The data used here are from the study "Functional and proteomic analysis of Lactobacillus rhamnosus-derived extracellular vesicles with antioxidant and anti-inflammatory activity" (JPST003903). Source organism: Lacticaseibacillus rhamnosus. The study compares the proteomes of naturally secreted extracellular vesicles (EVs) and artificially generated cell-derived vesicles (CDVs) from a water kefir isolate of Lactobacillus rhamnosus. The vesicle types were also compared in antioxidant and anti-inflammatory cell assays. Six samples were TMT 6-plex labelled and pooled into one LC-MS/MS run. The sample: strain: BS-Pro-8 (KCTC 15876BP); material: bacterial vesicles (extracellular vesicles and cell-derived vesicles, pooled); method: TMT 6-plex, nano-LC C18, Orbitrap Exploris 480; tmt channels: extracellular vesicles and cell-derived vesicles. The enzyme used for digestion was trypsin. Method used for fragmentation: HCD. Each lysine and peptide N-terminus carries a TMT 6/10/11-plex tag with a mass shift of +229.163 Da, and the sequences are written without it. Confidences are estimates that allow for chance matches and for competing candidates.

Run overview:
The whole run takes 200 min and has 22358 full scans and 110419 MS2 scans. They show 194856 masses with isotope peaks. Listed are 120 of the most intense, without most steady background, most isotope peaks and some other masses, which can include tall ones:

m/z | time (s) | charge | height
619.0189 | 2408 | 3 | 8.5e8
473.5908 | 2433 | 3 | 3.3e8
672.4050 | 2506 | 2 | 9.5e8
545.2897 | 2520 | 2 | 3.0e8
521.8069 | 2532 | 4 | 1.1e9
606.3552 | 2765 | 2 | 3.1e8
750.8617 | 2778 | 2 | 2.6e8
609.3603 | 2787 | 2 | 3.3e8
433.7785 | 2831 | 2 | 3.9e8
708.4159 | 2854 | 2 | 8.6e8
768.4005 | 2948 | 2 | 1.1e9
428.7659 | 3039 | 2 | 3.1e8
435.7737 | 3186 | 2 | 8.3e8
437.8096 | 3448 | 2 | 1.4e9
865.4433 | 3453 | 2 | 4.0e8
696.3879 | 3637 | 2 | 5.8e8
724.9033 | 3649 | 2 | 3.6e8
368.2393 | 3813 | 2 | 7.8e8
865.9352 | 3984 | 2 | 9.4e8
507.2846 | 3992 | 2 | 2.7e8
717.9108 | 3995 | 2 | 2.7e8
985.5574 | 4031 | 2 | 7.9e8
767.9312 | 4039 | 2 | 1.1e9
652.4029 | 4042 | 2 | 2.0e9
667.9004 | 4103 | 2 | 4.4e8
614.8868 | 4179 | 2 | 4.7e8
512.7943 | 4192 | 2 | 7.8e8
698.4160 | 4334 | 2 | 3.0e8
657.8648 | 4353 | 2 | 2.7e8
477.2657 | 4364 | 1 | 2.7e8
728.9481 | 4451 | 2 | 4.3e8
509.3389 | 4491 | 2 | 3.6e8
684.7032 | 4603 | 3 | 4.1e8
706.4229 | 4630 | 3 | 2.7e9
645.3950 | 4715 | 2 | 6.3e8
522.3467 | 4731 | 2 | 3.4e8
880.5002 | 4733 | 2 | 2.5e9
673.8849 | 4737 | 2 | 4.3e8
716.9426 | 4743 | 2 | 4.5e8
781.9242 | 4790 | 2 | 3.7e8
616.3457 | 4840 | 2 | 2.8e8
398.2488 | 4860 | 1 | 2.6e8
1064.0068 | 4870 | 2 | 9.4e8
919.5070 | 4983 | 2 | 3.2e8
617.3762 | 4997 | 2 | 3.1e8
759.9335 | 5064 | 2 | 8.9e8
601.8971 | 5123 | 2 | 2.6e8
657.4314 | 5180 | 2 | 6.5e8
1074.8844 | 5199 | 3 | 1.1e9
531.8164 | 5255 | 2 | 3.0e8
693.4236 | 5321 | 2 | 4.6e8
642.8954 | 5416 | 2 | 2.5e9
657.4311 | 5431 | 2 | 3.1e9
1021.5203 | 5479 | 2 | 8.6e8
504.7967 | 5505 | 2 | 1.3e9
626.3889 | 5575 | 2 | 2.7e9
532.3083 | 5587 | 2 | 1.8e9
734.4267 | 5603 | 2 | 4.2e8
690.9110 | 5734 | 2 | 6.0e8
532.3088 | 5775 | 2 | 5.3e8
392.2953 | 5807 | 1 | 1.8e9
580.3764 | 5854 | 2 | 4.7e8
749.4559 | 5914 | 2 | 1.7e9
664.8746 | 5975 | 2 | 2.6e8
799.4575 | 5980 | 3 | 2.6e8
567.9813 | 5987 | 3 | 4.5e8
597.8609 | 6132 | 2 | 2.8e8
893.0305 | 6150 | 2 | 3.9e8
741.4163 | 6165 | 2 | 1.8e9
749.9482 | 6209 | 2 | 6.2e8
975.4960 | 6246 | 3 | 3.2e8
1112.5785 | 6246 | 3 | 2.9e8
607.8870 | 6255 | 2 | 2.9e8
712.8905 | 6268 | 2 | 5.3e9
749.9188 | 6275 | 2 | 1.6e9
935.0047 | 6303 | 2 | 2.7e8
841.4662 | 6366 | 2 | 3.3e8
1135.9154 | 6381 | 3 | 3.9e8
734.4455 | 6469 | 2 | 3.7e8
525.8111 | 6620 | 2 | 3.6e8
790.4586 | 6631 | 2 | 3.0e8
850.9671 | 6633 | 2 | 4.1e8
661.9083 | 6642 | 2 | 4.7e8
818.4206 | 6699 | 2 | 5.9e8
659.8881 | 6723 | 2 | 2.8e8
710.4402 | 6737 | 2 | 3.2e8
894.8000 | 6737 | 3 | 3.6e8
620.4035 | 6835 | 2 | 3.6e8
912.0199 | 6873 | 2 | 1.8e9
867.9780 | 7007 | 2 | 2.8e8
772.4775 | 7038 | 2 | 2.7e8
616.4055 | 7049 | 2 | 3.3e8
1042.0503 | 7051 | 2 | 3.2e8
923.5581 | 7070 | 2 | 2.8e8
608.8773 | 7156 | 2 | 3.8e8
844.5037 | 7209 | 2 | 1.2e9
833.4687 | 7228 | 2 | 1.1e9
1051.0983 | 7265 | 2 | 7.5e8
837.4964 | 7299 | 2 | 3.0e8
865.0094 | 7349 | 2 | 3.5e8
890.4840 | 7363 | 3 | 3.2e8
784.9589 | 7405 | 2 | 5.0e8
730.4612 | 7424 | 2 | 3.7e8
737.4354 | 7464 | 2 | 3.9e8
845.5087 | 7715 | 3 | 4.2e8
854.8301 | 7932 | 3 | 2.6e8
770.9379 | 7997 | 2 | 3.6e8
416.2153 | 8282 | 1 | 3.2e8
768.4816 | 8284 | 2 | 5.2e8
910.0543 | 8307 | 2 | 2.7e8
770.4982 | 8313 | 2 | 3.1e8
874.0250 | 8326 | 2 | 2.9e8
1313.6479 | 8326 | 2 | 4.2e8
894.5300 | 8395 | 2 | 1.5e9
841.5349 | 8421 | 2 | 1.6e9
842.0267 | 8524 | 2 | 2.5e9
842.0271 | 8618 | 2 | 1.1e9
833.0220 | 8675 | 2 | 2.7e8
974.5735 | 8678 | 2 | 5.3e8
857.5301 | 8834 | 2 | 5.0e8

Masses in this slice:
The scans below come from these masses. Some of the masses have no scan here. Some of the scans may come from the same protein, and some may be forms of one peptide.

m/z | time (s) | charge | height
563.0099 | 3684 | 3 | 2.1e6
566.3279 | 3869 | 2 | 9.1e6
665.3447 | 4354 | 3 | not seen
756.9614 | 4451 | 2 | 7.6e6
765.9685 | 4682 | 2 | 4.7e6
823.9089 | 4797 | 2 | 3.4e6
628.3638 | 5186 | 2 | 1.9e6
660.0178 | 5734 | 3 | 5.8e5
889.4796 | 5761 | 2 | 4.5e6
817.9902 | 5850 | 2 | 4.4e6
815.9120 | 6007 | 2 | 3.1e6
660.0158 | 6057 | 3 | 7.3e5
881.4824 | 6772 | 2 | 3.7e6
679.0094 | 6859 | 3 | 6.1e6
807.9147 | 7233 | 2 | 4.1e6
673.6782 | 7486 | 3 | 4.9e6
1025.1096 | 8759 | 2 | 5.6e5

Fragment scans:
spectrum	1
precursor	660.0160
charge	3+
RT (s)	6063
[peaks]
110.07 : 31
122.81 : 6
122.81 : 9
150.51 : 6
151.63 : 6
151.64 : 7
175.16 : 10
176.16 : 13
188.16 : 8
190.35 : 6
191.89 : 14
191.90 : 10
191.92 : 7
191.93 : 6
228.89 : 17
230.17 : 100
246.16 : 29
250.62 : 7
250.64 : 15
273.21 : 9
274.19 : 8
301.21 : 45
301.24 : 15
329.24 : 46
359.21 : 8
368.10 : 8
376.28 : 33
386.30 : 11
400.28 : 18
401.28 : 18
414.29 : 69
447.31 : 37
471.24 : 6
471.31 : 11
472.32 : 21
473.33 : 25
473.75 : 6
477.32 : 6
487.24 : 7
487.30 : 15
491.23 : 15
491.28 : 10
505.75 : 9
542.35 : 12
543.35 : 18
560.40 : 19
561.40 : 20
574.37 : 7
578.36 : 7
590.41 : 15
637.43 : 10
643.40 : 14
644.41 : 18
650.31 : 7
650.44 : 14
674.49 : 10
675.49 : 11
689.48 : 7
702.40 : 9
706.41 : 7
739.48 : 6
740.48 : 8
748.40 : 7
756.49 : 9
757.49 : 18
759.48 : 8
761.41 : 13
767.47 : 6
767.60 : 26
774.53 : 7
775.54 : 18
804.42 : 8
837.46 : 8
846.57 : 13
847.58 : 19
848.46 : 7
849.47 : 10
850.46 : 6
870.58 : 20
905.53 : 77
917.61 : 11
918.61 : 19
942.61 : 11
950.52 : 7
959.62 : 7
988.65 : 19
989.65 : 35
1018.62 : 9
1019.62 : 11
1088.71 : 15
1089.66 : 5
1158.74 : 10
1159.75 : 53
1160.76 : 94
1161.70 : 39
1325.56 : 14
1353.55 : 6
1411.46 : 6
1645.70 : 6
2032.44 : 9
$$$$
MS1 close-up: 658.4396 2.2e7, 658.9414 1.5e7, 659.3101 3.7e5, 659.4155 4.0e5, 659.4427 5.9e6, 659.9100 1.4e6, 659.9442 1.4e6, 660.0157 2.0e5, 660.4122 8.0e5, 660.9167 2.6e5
Ion assignments:
imm(H) 110.07
intact tag 230.17
y1 376.28
y2 447.31
b6²⁺ 471.24
b7-H2O²⁺ 505.75
y3 578.36
y4 706.41
b5 804.42
y5 837.46
y6 950.52
Proposed peptides: {"M[Oxidation]QEGIHSLMQMAK": 0.90}
Source protein: Acetyl-coenzyme A carboxylase carboxyl transferase subunit beta (accD, A0AAP8IZV6)
Probable second peptide in the scan: VAAATLIAK [z=2] - b2 400.28, b3 471.31, b4 542.35, y3 560.40, b5 643.40, b6 756.49, y5 774.53

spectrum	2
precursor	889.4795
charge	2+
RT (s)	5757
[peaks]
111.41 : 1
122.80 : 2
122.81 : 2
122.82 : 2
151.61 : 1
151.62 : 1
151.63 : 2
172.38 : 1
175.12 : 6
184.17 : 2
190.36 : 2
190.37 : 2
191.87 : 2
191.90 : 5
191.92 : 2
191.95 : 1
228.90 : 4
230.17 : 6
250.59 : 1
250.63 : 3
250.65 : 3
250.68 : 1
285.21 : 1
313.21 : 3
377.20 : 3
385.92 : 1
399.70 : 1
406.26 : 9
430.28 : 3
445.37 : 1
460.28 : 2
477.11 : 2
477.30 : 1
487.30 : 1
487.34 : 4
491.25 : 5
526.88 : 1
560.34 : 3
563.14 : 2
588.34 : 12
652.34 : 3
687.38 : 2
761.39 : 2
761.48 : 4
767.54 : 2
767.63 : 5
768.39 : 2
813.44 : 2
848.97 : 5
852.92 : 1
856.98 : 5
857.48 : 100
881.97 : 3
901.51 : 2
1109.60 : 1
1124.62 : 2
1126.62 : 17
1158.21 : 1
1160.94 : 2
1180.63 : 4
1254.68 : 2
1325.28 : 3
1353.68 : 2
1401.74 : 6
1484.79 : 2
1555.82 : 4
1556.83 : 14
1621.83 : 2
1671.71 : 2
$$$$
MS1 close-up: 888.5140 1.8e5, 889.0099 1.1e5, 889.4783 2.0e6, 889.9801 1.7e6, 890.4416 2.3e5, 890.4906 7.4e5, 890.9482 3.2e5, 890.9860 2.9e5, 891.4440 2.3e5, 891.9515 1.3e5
Ion assignments:
y1 175.12
intact tag 230.17
b1 377.20
y4 430.28
b2-CH4SO 460.28
b3-CH4SO 588.34
b3 652.34
y6 687.38
b5-CH4SO 813.44
parent-CH4SO²⁺ 857.48
y8 901.51
y10-NH3 1109.60
y10 1126.62
y11 1254.68
y12 1401.74
Proposed peptides: {"M[Oxidation]FQPQLTQEALAR": 0.90}
Source protein: Acetyl-coenzyme A carboxylase carboxyl transferase subunit beta (accD, A0AAP8IZV6)

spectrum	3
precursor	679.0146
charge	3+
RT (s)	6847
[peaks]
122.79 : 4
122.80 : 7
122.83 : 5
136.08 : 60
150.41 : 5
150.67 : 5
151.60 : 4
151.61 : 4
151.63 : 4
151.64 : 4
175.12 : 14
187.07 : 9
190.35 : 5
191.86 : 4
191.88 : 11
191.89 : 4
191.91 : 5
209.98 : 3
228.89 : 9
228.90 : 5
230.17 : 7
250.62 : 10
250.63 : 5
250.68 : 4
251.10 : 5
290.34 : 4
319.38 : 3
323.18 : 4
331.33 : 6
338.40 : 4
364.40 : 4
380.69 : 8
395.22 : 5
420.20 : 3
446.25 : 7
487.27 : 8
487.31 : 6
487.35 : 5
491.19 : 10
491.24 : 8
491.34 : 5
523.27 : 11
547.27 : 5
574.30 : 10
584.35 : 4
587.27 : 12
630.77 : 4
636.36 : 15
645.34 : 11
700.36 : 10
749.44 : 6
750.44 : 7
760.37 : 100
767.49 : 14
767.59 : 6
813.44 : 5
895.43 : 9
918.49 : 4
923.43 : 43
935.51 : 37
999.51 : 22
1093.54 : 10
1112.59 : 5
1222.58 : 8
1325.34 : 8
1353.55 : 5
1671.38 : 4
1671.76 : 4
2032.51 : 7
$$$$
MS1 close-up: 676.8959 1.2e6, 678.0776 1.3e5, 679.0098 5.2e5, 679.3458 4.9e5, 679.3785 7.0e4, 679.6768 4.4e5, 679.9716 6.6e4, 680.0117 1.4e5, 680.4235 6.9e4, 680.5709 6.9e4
Ion assignments:
imm(Y) 136.08
y1 175.12
int AD 187.07
intact tag 230.17
y3-CH4SO 395.22
b2 446.25
y4-CH4SO 523.27
b3 574.30
y4 587.27
y5-CH4SO 636.36
b4 645.34
y5 700.36
y6-CH4SO 749.44
b5 760.37
y6 813.44
a6 895.43
b6 923.43
y8-CH4SO 935.51
y8 999.51
b8 1093.54
y9 1112.59
b9 1222.58
Proposed peptides: {"SEQADYIGELLQM[Oxidation]HR": 0.90}
Source protein: Acetyl-coenzyme A carboxylase carboxyl transferase subunit beta (accD, A0AAP8IZV6)

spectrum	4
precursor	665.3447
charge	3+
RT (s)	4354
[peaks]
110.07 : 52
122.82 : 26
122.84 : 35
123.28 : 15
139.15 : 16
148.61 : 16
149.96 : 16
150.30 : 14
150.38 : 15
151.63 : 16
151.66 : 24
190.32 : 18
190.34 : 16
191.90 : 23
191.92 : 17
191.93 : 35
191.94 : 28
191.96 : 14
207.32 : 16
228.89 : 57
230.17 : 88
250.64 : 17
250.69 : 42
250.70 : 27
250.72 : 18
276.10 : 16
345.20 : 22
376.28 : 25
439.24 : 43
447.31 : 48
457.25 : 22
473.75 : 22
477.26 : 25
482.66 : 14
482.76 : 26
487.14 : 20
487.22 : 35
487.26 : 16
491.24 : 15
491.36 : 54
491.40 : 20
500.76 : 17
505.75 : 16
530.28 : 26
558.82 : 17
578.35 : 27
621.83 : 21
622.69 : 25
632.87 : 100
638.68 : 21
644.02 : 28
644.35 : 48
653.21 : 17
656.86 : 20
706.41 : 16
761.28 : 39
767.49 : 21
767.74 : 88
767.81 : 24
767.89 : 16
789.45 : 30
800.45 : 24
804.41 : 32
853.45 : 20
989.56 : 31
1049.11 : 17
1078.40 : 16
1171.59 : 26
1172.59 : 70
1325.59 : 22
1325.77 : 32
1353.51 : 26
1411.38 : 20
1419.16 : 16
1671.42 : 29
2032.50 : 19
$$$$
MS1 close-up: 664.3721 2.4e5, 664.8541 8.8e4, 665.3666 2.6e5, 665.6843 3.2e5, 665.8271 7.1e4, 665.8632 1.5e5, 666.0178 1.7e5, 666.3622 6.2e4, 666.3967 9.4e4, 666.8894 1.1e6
Relative to scan 1, this peptide measures about 15.99 Da heavier. The peaks in common include scan 1's b5, y1, y2, y3 and y4. Moved by the same mass: that scan's y5 to 853.45.
Ion assignments:
imm(H) 110.07
intact tag 230.17
y4-NH3²⁺ 345.20
y1 376.28
y2 447.31
b7-H2O²⁺ 505.75
y3 578.35
parent-CH4SO³⁺ 644.02
parent-CH4SO³⁺ iso1 644.35
y4 706.41
y5-CH4SO 789.45
b5 804.41
y5 853.45
y7-CH4SO 989.56
Proposed peptides: {"M[Oxidation]QEGIHSLM[Oxidation]QMAK": 0.95}
Source protein: Acetyl-coenzyme A carboxylase carboxyl transferase subunit beta (accD, A0AAP8IZV6)

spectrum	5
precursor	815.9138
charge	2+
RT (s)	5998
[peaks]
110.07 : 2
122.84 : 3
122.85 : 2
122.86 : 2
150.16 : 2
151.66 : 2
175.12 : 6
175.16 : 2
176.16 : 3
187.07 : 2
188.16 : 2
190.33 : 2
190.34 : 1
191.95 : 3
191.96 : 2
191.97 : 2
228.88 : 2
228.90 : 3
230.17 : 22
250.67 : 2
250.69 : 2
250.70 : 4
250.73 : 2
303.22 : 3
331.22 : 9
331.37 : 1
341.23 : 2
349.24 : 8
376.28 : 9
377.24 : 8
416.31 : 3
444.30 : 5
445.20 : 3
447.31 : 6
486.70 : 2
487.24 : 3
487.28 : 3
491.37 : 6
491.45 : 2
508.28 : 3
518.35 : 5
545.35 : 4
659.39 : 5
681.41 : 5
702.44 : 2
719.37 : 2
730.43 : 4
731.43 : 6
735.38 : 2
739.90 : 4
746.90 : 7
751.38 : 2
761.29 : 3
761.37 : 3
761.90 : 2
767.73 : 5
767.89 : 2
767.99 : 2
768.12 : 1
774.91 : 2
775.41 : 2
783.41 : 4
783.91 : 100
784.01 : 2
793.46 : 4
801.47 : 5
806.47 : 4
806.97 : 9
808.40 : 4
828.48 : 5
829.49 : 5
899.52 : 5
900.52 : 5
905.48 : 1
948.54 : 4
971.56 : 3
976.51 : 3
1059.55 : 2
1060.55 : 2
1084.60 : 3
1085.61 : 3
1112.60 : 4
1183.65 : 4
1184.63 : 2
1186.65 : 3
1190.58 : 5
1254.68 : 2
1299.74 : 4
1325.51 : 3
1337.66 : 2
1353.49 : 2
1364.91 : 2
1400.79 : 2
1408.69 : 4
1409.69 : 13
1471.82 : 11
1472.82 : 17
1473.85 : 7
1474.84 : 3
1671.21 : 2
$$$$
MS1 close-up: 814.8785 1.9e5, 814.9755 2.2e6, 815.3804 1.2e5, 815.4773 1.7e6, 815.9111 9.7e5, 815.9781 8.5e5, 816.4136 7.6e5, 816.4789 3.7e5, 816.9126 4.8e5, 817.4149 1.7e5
Ion assignments:
y1 175.12
intact tag 230.17
a1 349.24
b1 377.24
y4-NH3 445.20
b2 508.28
y7 719.37
parent-CH4SO²⁺ 783.91
b7-CH4SO 905.48
y10 976.51
y11-CH4SO 1059.55
y11-CH4SO iso1 1060.55
y12-CH4SO 1190.58
Proposed peptides: {"FMM[Oxidation]GSLGTVTGER": 0.85}
Source protein: Acetyl-coenzyme A carboxylase carboxyl transferase subunit beta (accD, A0AAP8IZV6)

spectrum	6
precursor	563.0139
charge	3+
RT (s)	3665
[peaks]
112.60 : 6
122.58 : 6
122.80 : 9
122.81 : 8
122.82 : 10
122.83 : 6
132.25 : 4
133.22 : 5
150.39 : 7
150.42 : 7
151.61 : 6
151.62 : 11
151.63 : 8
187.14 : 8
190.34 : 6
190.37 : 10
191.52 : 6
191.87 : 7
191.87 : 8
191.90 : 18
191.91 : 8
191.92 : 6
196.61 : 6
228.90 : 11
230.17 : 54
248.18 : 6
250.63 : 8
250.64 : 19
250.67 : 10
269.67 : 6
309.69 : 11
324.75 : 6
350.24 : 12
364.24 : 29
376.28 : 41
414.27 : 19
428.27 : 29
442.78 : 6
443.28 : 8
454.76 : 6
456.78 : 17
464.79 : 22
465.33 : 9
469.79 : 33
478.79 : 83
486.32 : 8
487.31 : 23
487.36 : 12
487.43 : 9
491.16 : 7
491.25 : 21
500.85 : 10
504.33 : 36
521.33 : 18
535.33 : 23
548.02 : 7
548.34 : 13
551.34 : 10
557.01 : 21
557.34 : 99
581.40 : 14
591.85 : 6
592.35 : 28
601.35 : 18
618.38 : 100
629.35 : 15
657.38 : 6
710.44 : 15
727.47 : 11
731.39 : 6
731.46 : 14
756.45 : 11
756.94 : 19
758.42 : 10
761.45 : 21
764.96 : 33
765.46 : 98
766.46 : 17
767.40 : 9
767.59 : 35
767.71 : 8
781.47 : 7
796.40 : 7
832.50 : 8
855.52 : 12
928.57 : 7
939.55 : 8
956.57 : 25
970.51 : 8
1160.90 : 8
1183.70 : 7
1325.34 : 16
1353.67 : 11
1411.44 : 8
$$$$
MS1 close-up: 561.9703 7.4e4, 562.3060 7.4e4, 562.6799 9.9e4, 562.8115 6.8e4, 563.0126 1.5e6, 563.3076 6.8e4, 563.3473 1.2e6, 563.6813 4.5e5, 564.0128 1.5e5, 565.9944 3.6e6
Ion assignments:
intact tag 230.17
y3²⁺ 309.69
b4²⁺ 364.24
y1 376.28
b5²⁺ 428.27
b6-H2O²⁺ 469.79
b6²⁺ 478.79
y2-H2O 486.32
y2-NH3 487.31
y2 504.33
b7²⁺ 535.33
parent-H2O³⁺ 557.01
parent-NH3³⁺ 557.34
b3-NH3 581.40
b8²⁺ 592.35
y3-NH3 601.35
y3 618.38
b4-NH3 710.44
b4 727.47
y4 731.46
y5 832.50
b5 855.52
a6 928.57
b6-NH3 939.55
b6 956.57
b8 1183.70
Proposed peptides: {"RVIEQTINQK": 0.99}
Source protein: Acetyl-coenzyme A carboxylase carboxyl transferase subunit beta (accD, A0AAP8IZV6)

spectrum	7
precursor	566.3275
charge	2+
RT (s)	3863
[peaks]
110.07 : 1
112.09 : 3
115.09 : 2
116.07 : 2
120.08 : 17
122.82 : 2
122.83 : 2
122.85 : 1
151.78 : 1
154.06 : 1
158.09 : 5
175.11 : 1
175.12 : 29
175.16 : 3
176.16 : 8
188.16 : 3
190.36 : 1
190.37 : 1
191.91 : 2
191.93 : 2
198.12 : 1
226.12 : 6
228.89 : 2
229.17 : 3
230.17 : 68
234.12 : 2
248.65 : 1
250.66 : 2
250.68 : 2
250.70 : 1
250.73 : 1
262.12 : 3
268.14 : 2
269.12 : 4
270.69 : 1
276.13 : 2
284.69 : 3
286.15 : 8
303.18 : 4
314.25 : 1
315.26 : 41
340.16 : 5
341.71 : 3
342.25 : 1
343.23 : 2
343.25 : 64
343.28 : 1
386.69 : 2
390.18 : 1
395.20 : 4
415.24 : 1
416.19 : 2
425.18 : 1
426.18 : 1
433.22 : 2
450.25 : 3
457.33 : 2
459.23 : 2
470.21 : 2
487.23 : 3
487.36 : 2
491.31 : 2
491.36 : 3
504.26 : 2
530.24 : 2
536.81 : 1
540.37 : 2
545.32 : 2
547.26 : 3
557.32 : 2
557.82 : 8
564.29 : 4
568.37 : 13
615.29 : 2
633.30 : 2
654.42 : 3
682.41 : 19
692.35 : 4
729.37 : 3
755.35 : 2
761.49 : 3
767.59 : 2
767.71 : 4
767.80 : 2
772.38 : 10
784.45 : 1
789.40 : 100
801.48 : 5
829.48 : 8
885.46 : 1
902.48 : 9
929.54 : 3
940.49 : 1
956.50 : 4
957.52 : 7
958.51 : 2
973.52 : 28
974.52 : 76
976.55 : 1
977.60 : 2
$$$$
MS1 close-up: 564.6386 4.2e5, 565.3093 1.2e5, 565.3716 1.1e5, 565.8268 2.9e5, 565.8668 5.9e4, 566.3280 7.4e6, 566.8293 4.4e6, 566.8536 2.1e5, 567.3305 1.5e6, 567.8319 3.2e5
Ion assignments:
imm(R-NH3) 112.09
imm(F) 120.08
y1-NH3 158.09
y1 175.12
int PQ-CO 198.12
int PQ 226.12
intact tag 230.17
int NF-CO 234.12
int NF 262.12
int FQ 276.13
y2-NH3 286.15
y2 303.18
a1 315.26
int PQN 340.16
b1 343.25
y6-NH3²⁺ 386.69
int QNF 390.18
y6²⁺ 395.20
y3-NH3 433.22
y3 450.25
int PQNF 487.23
a3 540.37
y4-NH3 547.26
parent-H2O²⁺ 557.32
parent-NH3²⁺ 557.82
y4 564.29
b3 568.37
int PQNFQ 615.29
a4 654.42
b4 682.41
y5 692.35
y6-NH3 772.38
y6 789.40
a5 801.48
b5 829.48
Proposed peptides: {"LPQNFQR": 0.99}
Source protein: Acetyl-coenzyme A carboxylase carboxyl transferase subunit beta (accD, A0AAP8IZV6)

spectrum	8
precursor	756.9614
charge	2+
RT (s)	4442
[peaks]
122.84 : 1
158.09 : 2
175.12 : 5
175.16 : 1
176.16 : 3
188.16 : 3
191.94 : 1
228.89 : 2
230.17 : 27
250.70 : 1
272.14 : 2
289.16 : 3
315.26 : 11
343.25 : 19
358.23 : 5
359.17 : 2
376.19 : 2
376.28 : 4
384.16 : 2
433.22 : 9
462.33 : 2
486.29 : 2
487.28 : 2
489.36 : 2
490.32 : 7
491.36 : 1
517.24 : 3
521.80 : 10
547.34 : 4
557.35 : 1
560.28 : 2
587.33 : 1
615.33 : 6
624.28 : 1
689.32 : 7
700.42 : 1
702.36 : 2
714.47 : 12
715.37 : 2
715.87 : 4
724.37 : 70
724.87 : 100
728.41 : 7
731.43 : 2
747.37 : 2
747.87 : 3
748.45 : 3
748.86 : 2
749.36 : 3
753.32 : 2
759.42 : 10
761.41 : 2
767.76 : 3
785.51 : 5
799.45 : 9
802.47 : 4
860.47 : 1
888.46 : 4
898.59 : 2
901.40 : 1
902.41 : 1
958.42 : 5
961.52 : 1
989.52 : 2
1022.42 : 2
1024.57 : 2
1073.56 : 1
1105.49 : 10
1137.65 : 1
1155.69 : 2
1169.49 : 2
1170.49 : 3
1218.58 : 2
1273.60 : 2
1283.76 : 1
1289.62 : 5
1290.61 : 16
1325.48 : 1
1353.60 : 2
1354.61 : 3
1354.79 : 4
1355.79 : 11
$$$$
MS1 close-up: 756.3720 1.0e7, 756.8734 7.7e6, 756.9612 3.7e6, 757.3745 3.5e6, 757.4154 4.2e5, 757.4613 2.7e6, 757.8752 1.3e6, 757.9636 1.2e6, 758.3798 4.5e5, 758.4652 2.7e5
Ion assignments:
intact tag 230.17
b1 358.23
y1 376.28
b2 486.29
y2 489.36
a3 587.33
b3 615.33
a4 700.42
y4 714.47
b4 728.41
parent-NH3²⁺ 748.45
y5 785.51
b5 799.45
y6 898.59
b7 1024.57
b8 1137.65
y8 1155.69
Proposed peptides: {"QQEIAPQLK": 0.90}
Source protein: Membrane protein insertase YidC (yidC, A0A0D6U7H6)
Probable second peptide in the scan: IFGPDETM[Oxidation]SNR [z=2] - y1 175.12, y2 289.16, y3 376.19, b2 490.32, b3 547.34, y5 624.28, y6 753.32, b5 759.42, b6 888.46, b7 989.52, y9 1022.42, y10 1169.49

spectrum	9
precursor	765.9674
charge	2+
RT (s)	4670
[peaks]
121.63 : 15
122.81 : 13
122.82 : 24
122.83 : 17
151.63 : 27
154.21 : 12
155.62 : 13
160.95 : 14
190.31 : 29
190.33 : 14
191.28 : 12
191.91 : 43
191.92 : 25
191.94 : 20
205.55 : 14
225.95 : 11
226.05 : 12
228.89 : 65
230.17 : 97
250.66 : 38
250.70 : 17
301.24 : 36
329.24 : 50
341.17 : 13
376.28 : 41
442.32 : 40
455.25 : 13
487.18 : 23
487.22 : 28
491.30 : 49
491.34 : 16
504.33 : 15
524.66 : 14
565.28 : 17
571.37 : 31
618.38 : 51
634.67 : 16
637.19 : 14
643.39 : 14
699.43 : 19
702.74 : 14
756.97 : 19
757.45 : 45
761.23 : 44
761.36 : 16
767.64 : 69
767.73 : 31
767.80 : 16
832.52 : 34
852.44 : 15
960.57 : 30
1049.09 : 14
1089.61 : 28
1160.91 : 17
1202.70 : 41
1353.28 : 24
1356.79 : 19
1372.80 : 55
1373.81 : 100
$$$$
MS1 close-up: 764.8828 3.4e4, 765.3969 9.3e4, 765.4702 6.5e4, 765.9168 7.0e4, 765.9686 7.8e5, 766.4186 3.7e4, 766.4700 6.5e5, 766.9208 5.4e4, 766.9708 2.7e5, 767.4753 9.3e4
Relative to scan 6, the neutral mass is about 156.10 Da lighter. Recurring here: that scan's y1, y2, y3 and y5. Moved by the same mass: that scan's b4 to 571.37 (b3 here), b5 to 699.43 (b4 here).
Ion assignments:
intact tag 230.17
a1 301.24
b1 329.24
y1 376.28
b2 442.32
y2 504.33
b3 571.37
y3 618.38
b4 699.43
parent-H2O²⁺ 756.97
parent-NH3²⁺ 757.45
y5 832.52
y6 960.57
y7 1089.61
y8 1202.70
Proposed peptides: {"VIEQTINQK": 0.99}
Source protein: Acetyl-coenzyme A carboxylase carboxyl transferase subunit beta (accD, A0AAP8IZV6)

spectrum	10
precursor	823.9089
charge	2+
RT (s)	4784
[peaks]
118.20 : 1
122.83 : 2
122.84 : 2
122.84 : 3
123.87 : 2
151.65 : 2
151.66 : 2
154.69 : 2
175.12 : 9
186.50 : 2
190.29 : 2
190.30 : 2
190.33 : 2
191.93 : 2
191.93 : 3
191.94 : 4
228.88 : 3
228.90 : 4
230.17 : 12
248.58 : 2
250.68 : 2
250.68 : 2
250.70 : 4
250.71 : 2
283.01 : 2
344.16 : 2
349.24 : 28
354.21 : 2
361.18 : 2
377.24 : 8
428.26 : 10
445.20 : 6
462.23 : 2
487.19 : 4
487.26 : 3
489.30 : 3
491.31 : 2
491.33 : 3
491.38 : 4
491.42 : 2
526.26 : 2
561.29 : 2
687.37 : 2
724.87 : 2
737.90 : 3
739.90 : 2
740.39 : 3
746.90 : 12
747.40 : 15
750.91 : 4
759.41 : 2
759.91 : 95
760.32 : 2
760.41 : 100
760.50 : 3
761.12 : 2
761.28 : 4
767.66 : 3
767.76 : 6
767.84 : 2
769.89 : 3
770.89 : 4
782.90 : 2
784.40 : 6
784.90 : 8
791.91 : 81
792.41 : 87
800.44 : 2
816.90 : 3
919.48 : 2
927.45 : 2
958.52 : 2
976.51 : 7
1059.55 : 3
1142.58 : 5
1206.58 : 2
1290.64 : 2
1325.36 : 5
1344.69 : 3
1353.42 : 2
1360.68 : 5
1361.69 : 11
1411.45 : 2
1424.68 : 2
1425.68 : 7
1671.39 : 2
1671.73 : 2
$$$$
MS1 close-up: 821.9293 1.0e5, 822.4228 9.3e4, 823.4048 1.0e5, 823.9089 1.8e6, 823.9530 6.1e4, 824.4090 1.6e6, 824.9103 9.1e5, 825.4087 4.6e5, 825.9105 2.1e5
Relative to scan 5, the neutral mass is about 15.99 Da heavier. Shared peaks include that scan's b1, y1 and y10.
Ion assignments:
y1 175.12
intact tag 230.17
y3-NH3 344.16
a1 349.24
y3 361.18
b1 377.24
y4-NH3 445.20
y4 462.23
y5 561.29
parent-CH4SO²⁺ 791.91
parent-CH4SO²⁺ iso1 792.41
y9 919.48
y10 976.51
y11-CH4SO 1059.55
y12-CH4SO 1206.58
Proposed peptides: {"FM[Oxidation]M[Oxidation]GSLGTVTGER": 0.90}
Source protein: Acetyl-coenzyme A carboxylase carboxyl transferase subunit beta (accD, A0AAP8IZV6)

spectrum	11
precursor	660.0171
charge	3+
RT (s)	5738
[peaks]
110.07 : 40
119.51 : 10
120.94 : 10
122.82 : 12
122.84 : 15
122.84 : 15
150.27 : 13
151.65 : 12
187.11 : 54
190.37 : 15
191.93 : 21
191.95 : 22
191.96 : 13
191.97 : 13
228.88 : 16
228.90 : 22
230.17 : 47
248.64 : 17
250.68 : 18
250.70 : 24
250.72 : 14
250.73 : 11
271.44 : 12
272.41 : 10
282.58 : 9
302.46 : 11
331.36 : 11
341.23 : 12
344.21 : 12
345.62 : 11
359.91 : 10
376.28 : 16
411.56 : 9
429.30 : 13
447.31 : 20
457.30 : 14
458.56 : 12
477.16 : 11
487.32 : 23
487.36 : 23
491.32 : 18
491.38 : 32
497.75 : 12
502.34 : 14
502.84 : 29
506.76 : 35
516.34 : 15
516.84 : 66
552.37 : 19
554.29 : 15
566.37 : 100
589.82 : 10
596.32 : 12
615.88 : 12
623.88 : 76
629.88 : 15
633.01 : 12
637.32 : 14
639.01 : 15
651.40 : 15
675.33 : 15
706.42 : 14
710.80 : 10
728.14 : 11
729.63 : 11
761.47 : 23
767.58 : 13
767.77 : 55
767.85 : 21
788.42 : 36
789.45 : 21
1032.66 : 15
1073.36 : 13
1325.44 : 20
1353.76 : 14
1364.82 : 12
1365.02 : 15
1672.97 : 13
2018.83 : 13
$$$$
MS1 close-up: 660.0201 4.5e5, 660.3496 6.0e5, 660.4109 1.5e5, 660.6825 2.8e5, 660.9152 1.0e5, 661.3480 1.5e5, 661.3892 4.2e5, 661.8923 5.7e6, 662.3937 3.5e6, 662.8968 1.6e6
Same precursor as scan 1, but 5 min earlier. A modification may sit on another residue here, which would move the fragments between the two sites. Shared peaks include that scan's y1, y2 and y4.
Ion assignments:
imm(H) 110.07
intact tag 230.17
y1 376.28
y2-H2O 429.30
y2 447.31
b7-H2O²⁺ 497.75
b7²⁺ 506.76
b8-H2O²⁺ 554.29
b4 675.33
y4 706.42
b5 788.42
y5-CH4SO 789.45
Proposed peptides: {"MQEGIHSLM[Oxidation]QMAK": 0.85}
Source protein: Acetyl-coenzyme A carboxylase carboxyl transferase subunit beta (accD, A0AAP8IZV6)

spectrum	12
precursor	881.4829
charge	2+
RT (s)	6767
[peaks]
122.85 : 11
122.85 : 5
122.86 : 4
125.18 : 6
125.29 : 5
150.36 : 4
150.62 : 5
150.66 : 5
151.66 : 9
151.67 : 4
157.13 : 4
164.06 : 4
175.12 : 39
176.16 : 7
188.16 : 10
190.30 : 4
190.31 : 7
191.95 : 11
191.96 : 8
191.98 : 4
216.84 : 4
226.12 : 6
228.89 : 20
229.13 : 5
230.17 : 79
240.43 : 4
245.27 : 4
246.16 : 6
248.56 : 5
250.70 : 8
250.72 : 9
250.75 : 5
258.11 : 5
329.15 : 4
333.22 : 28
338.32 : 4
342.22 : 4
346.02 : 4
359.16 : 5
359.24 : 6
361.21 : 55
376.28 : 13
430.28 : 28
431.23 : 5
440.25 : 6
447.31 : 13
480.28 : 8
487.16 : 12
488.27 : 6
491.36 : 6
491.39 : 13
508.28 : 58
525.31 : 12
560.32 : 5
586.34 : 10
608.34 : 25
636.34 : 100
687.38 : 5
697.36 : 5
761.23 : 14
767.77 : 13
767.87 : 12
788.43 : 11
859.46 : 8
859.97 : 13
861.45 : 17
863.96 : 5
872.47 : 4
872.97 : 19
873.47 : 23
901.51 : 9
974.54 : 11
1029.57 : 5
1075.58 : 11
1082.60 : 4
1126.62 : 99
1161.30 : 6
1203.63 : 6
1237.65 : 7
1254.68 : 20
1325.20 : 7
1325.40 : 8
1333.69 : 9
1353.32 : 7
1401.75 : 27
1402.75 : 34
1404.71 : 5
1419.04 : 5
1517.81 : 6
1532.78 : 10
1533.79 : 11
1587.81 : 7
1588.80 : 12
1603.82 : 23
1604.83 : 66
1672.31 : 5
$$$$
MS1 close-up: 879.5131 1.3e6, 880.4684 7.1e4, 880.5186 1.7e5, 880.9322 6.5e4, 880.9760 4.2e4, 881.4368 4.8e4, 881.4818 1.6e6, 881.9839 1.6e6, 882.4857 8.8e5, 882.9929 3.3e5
Against scan 2, the neutral mass is about 15.99 Da lighter. Recurring here: scan 2's y1, y4, y6, y8, y10, y11 and y12. Moved by the same mass: scan 2's b1 to 361.21, b3 to 636.34.
Ion assignments:
y1 175.12
int QP 226.12
y2-NH3 229.13
intact tag 230.17
y2 246.16
int QE 258.11
int QEA 329.15
a1 333.22
y3-NH3 342.22
int TQE 359.16
y3 359.24
b1 361.21
y4 430.28
int PQLT 440.25
a2 480.28
b2 508.28
a3 608.34
b3 636.34
y6 687.38
int PQLTQE 697.36
y7 788.43
b5 861.45
parent-H2O²⁺ 872.47
parent-NH3²⁺ 872.97
parent-NH3²⁺ iso1 873.47
y8 901.51
b6 974.54
y9 1029.57
b7 1075.58
y10 1126.62
b8 1203.63
y11-NH3 1237.65
y11 1254.68
y12 1401.75
y12 iso1 1402.75
Proposed peptides: {"MFQPQLTQEALAR": 0.99}
Source protein: Acetyl-coenzyme A carboxylase carboxyl transferase subunit beta (accD, A0AAP8IZV6)

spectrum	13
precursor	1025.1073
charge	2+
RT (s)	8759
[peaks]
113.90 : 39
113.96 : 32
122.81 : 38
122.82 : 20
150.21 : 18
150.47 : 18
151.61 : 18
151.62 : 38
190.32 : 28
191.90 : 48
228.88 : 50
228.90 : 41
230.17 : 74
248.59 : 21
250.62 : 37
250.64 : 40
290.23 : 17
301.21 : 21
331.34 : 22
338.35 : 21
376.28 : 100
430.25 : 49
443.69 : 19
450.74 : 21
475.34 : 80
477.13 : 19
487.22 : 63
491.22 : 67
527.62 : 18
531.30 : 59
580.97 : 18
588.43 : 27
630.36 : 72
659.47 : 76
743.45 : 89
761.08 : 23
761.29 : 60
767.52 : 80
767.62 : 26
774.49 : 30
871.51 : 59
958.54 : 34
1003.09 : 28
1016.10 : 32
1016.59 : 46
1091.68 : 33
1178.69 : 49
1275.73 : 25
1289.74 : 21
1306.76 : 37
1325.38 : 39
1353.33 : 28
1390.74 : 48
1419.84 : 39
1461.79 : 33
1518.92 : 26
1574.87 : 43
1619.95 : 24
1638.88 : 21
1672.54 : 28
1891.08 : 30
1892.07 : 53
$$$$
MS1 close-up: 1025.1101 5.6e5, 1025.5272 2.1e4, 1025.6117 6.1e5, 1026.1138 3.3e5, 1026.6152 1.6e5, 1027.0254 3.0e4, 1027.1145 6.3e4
Ion assignments:
intact tag 230.17
b1 301.21
y1 376.28
b2 430.25
y2 475.34
b3 531.30
y3 588.43
b4 630.36
y4 659.47
b5 743.45
y5 774.49
b6 871.51
b7 958.54
parent-H2O²⁺ 1016.10
parent-NH3²⁺ 1016.59
y8 1091.68
y9 1178.69
b10 1275.73
y10-NH3 1289.74
y10 1306.76
b11 1390.74
y11 1419.84
b12 1461.79
y12 1518.92
b13 1574.87
y13 1619.95
Proposed peptides: {"AETVLQSGFIDAIVK": 0.99}
Source protein: Acetyl-coenzyme A carboxylase carboxyl transferase subunit beta (accD, A0AAP8IZV6)

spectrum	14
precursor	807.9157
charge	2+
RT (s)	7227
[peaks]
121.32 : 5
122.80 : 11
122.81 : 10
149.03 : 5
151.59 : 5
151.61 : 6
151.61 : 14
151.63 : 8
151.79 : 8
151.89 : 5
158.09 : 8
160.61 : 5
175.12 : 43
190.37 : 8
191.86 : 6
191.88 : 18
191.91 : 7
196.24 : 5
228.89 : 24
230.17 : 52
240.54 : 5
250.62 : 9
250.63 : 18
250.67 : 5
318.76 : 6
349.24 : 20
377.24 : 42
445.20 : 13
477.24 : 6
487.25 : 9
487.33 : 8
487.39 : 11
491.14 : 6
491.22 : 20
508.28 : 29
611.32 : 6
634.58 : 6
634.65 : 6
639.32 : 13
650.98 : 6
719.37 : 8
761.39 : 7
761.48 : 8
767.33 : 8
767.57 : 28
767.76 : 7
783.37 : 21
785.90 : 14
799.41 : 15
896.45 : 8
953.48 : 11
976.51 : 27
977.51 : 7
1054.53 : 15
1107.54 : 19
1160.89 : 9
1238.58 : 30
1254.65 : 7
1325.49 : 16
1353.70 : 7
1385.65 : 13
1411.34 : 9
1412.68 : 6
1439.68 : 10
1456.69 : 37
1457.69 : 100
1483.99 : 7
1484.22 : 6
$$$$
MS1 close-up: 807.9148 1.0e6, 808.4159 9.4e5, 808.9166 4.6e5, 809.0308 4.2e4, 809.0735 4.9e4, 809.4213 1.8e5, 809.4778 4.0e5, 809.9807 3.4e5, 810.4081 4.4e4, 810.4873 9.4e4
Against scan 5, this peptide measures about 16.00 Da lighter. Shared peaks include that scan's b1, b2, y1, y7 and y10.
Ion assignments:
y1-NH3 158.09
y1 175.12
intact tag 230.17
a1 349.24
b1 377.24
y4-NH3 445.20
b2 508.28
a3 611.32
b3 639.32
y7 719.37
b5 783.37
b6 896.45
b7 953.48
y10 976.51
b8 1054.53
y11 1107.54
y12 1238.58
b10 1254.65
Proposed peptides: {"FMMGSLGTVTGER": 0.99}
Source protein: Acetyl-coenzyme A carboxylase carboxyl transferase subunit beta (accD, A0AAP8IZV6)

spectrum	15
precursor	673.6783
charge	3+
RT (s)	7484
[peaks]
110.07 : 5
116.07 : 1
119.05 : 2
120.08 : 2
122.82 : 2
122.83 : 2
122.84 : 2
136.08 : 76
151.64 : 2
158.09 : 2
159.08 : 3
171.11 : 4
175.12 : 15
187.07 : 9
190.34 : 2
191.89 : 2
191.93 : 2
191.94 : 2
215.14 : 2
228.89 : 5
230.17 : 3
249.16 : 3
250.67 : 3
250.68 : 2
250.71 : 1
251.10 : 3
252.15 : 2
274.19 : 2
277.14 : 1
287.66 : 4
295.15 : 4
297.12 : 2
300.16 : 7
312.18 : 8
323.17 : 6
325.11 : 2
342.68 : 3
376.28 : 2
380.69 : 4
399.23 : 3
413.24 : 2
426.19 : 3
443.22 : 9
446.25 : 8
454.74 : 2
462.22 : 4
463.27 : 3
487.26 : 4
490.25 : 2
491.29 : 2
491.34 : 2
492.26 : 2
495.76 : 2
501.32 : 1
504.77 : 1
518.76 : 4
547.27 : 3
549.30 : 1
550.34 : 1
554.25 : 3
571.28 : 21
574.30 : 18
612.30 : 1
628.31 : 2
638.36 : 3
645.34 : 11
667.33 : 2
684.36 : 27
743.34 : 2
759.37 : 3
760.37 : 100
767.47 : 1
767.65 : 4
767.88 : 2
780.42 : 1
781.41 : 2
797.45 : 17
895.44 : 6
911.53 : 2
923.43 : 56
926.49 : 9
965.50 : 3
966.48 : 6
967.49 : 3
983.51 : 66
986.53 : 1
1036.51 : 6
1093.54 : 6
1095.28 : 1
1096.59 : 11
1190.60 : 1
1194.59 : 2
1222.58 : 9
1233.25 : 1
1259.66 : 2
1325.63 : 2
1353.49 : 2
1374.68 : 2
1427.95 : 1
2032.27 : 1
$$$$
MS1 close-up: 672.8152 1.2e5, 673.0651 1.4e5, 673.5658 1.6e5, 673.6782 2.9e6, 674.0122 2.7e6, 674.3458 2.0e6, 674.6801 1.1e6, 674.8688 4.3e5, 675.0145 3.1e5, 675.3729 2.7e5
Compared with scan 3, this peptide measures about 16.01 Da lighter. Shared peaks include scan 3's b2, b3, b4, b5, b6, b8, b9 and y1. Shifted by that mass: that scan's y5 to 684.36, y6 to 797.45, y8 to 983.51, y9 to 1096.59.
Ion assignments:
imm(H) 110.07
imm(Y) 136.08
y1-NH3 158.09
int AD-CO 159.08
int IG 171.11
y1 175.12
int AD 187.07
intact tag 230.17
y2-NH3 295.15
int IGE 300.16
y2 312.18
y5²⁺ 342.68
y6²⁺ 399.23
int IGEL 413.24
y3-NH3 426.19
y3 443.22
b2 446.25
y7-H2O²⁺ 454.74
y8²⁺ 492.26
y4-NH3 554.25
y4 571.28
b3 574.30
b4-NH3 628.31
b4 645.34
y5-NH3 667.33
y5 684.36
b5-NH3 743.34
b5 760.37
y6-NH3 780.42
y6 797.45
a6 895.44
b6 923.43
y7 926.49
y8-H2O 965.50
y8-NH3 966.48
y8 983.51
b7 1036.51
b8 1093.54
y9 1096.59
b9 1222.58
y10 1259.66
y11 1374.68
Proposed peptides: {"SEQADYIGELLQMHR": 0.99}
Source protein: Acetyl-coenzyme A carboxylase carboxyl transferase subunit beta (accD, A0AAP8IZV6)

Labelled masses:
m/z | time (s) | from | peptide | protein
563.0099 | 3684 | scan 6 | RVIEQTINQK | accD
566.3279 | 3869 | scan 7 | LPQNFQR | accD
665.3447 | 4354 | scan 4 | M[Oxidation]QEGIHSLM[Oxidation]QMAK | accD
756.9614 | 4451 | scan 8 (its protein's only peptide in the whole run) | QQEIAPQLK | yidC (rests on one peptide)
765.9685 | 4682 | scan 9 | VIEQTINQK | accD
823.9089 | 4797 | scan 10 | FM[Oxidation]M[Oxidation]GSLGTVTGER | accD
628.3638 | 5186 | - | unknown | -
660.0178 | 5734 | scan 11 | MQEGIHSLM[Oxidation]QMAK | accD
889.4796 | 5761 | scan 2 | M[Oxidation]FQPQLTQEALAR | accD
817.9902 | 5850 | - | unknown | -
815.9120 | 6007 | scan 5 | FMM[Oxidation]GSLGTVTGER | accD
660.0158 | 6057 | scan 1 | M[Oxidation]QEGIHSLMQMAK | accD
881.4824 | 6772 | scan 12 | MFQPQLTQEALAR | accD
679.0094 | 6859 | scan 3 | SEQADYIGELLQM[Oxidation]HR | accD
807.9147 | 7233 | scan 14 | FMMGSLGTVTGER | accD
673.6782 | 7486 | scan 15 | SEQADYIGELLQMHR | accD
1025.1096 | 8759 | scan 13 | AETVLQSGFIDAIVK | accD

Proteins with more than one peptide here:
- Scans 1, 2, 3, 4, 5, 6, 7, 9, 10, 11, 12, 13, 14 and 15: 8 peptides of Acetyl-coenzyme A carboxylase carboxyl transferase subunit beta (accD, A0AAP8IZV6). These scans cover residues 1-13, 121-133, 159-171, 223-254 and 256-270 of its 271 residues.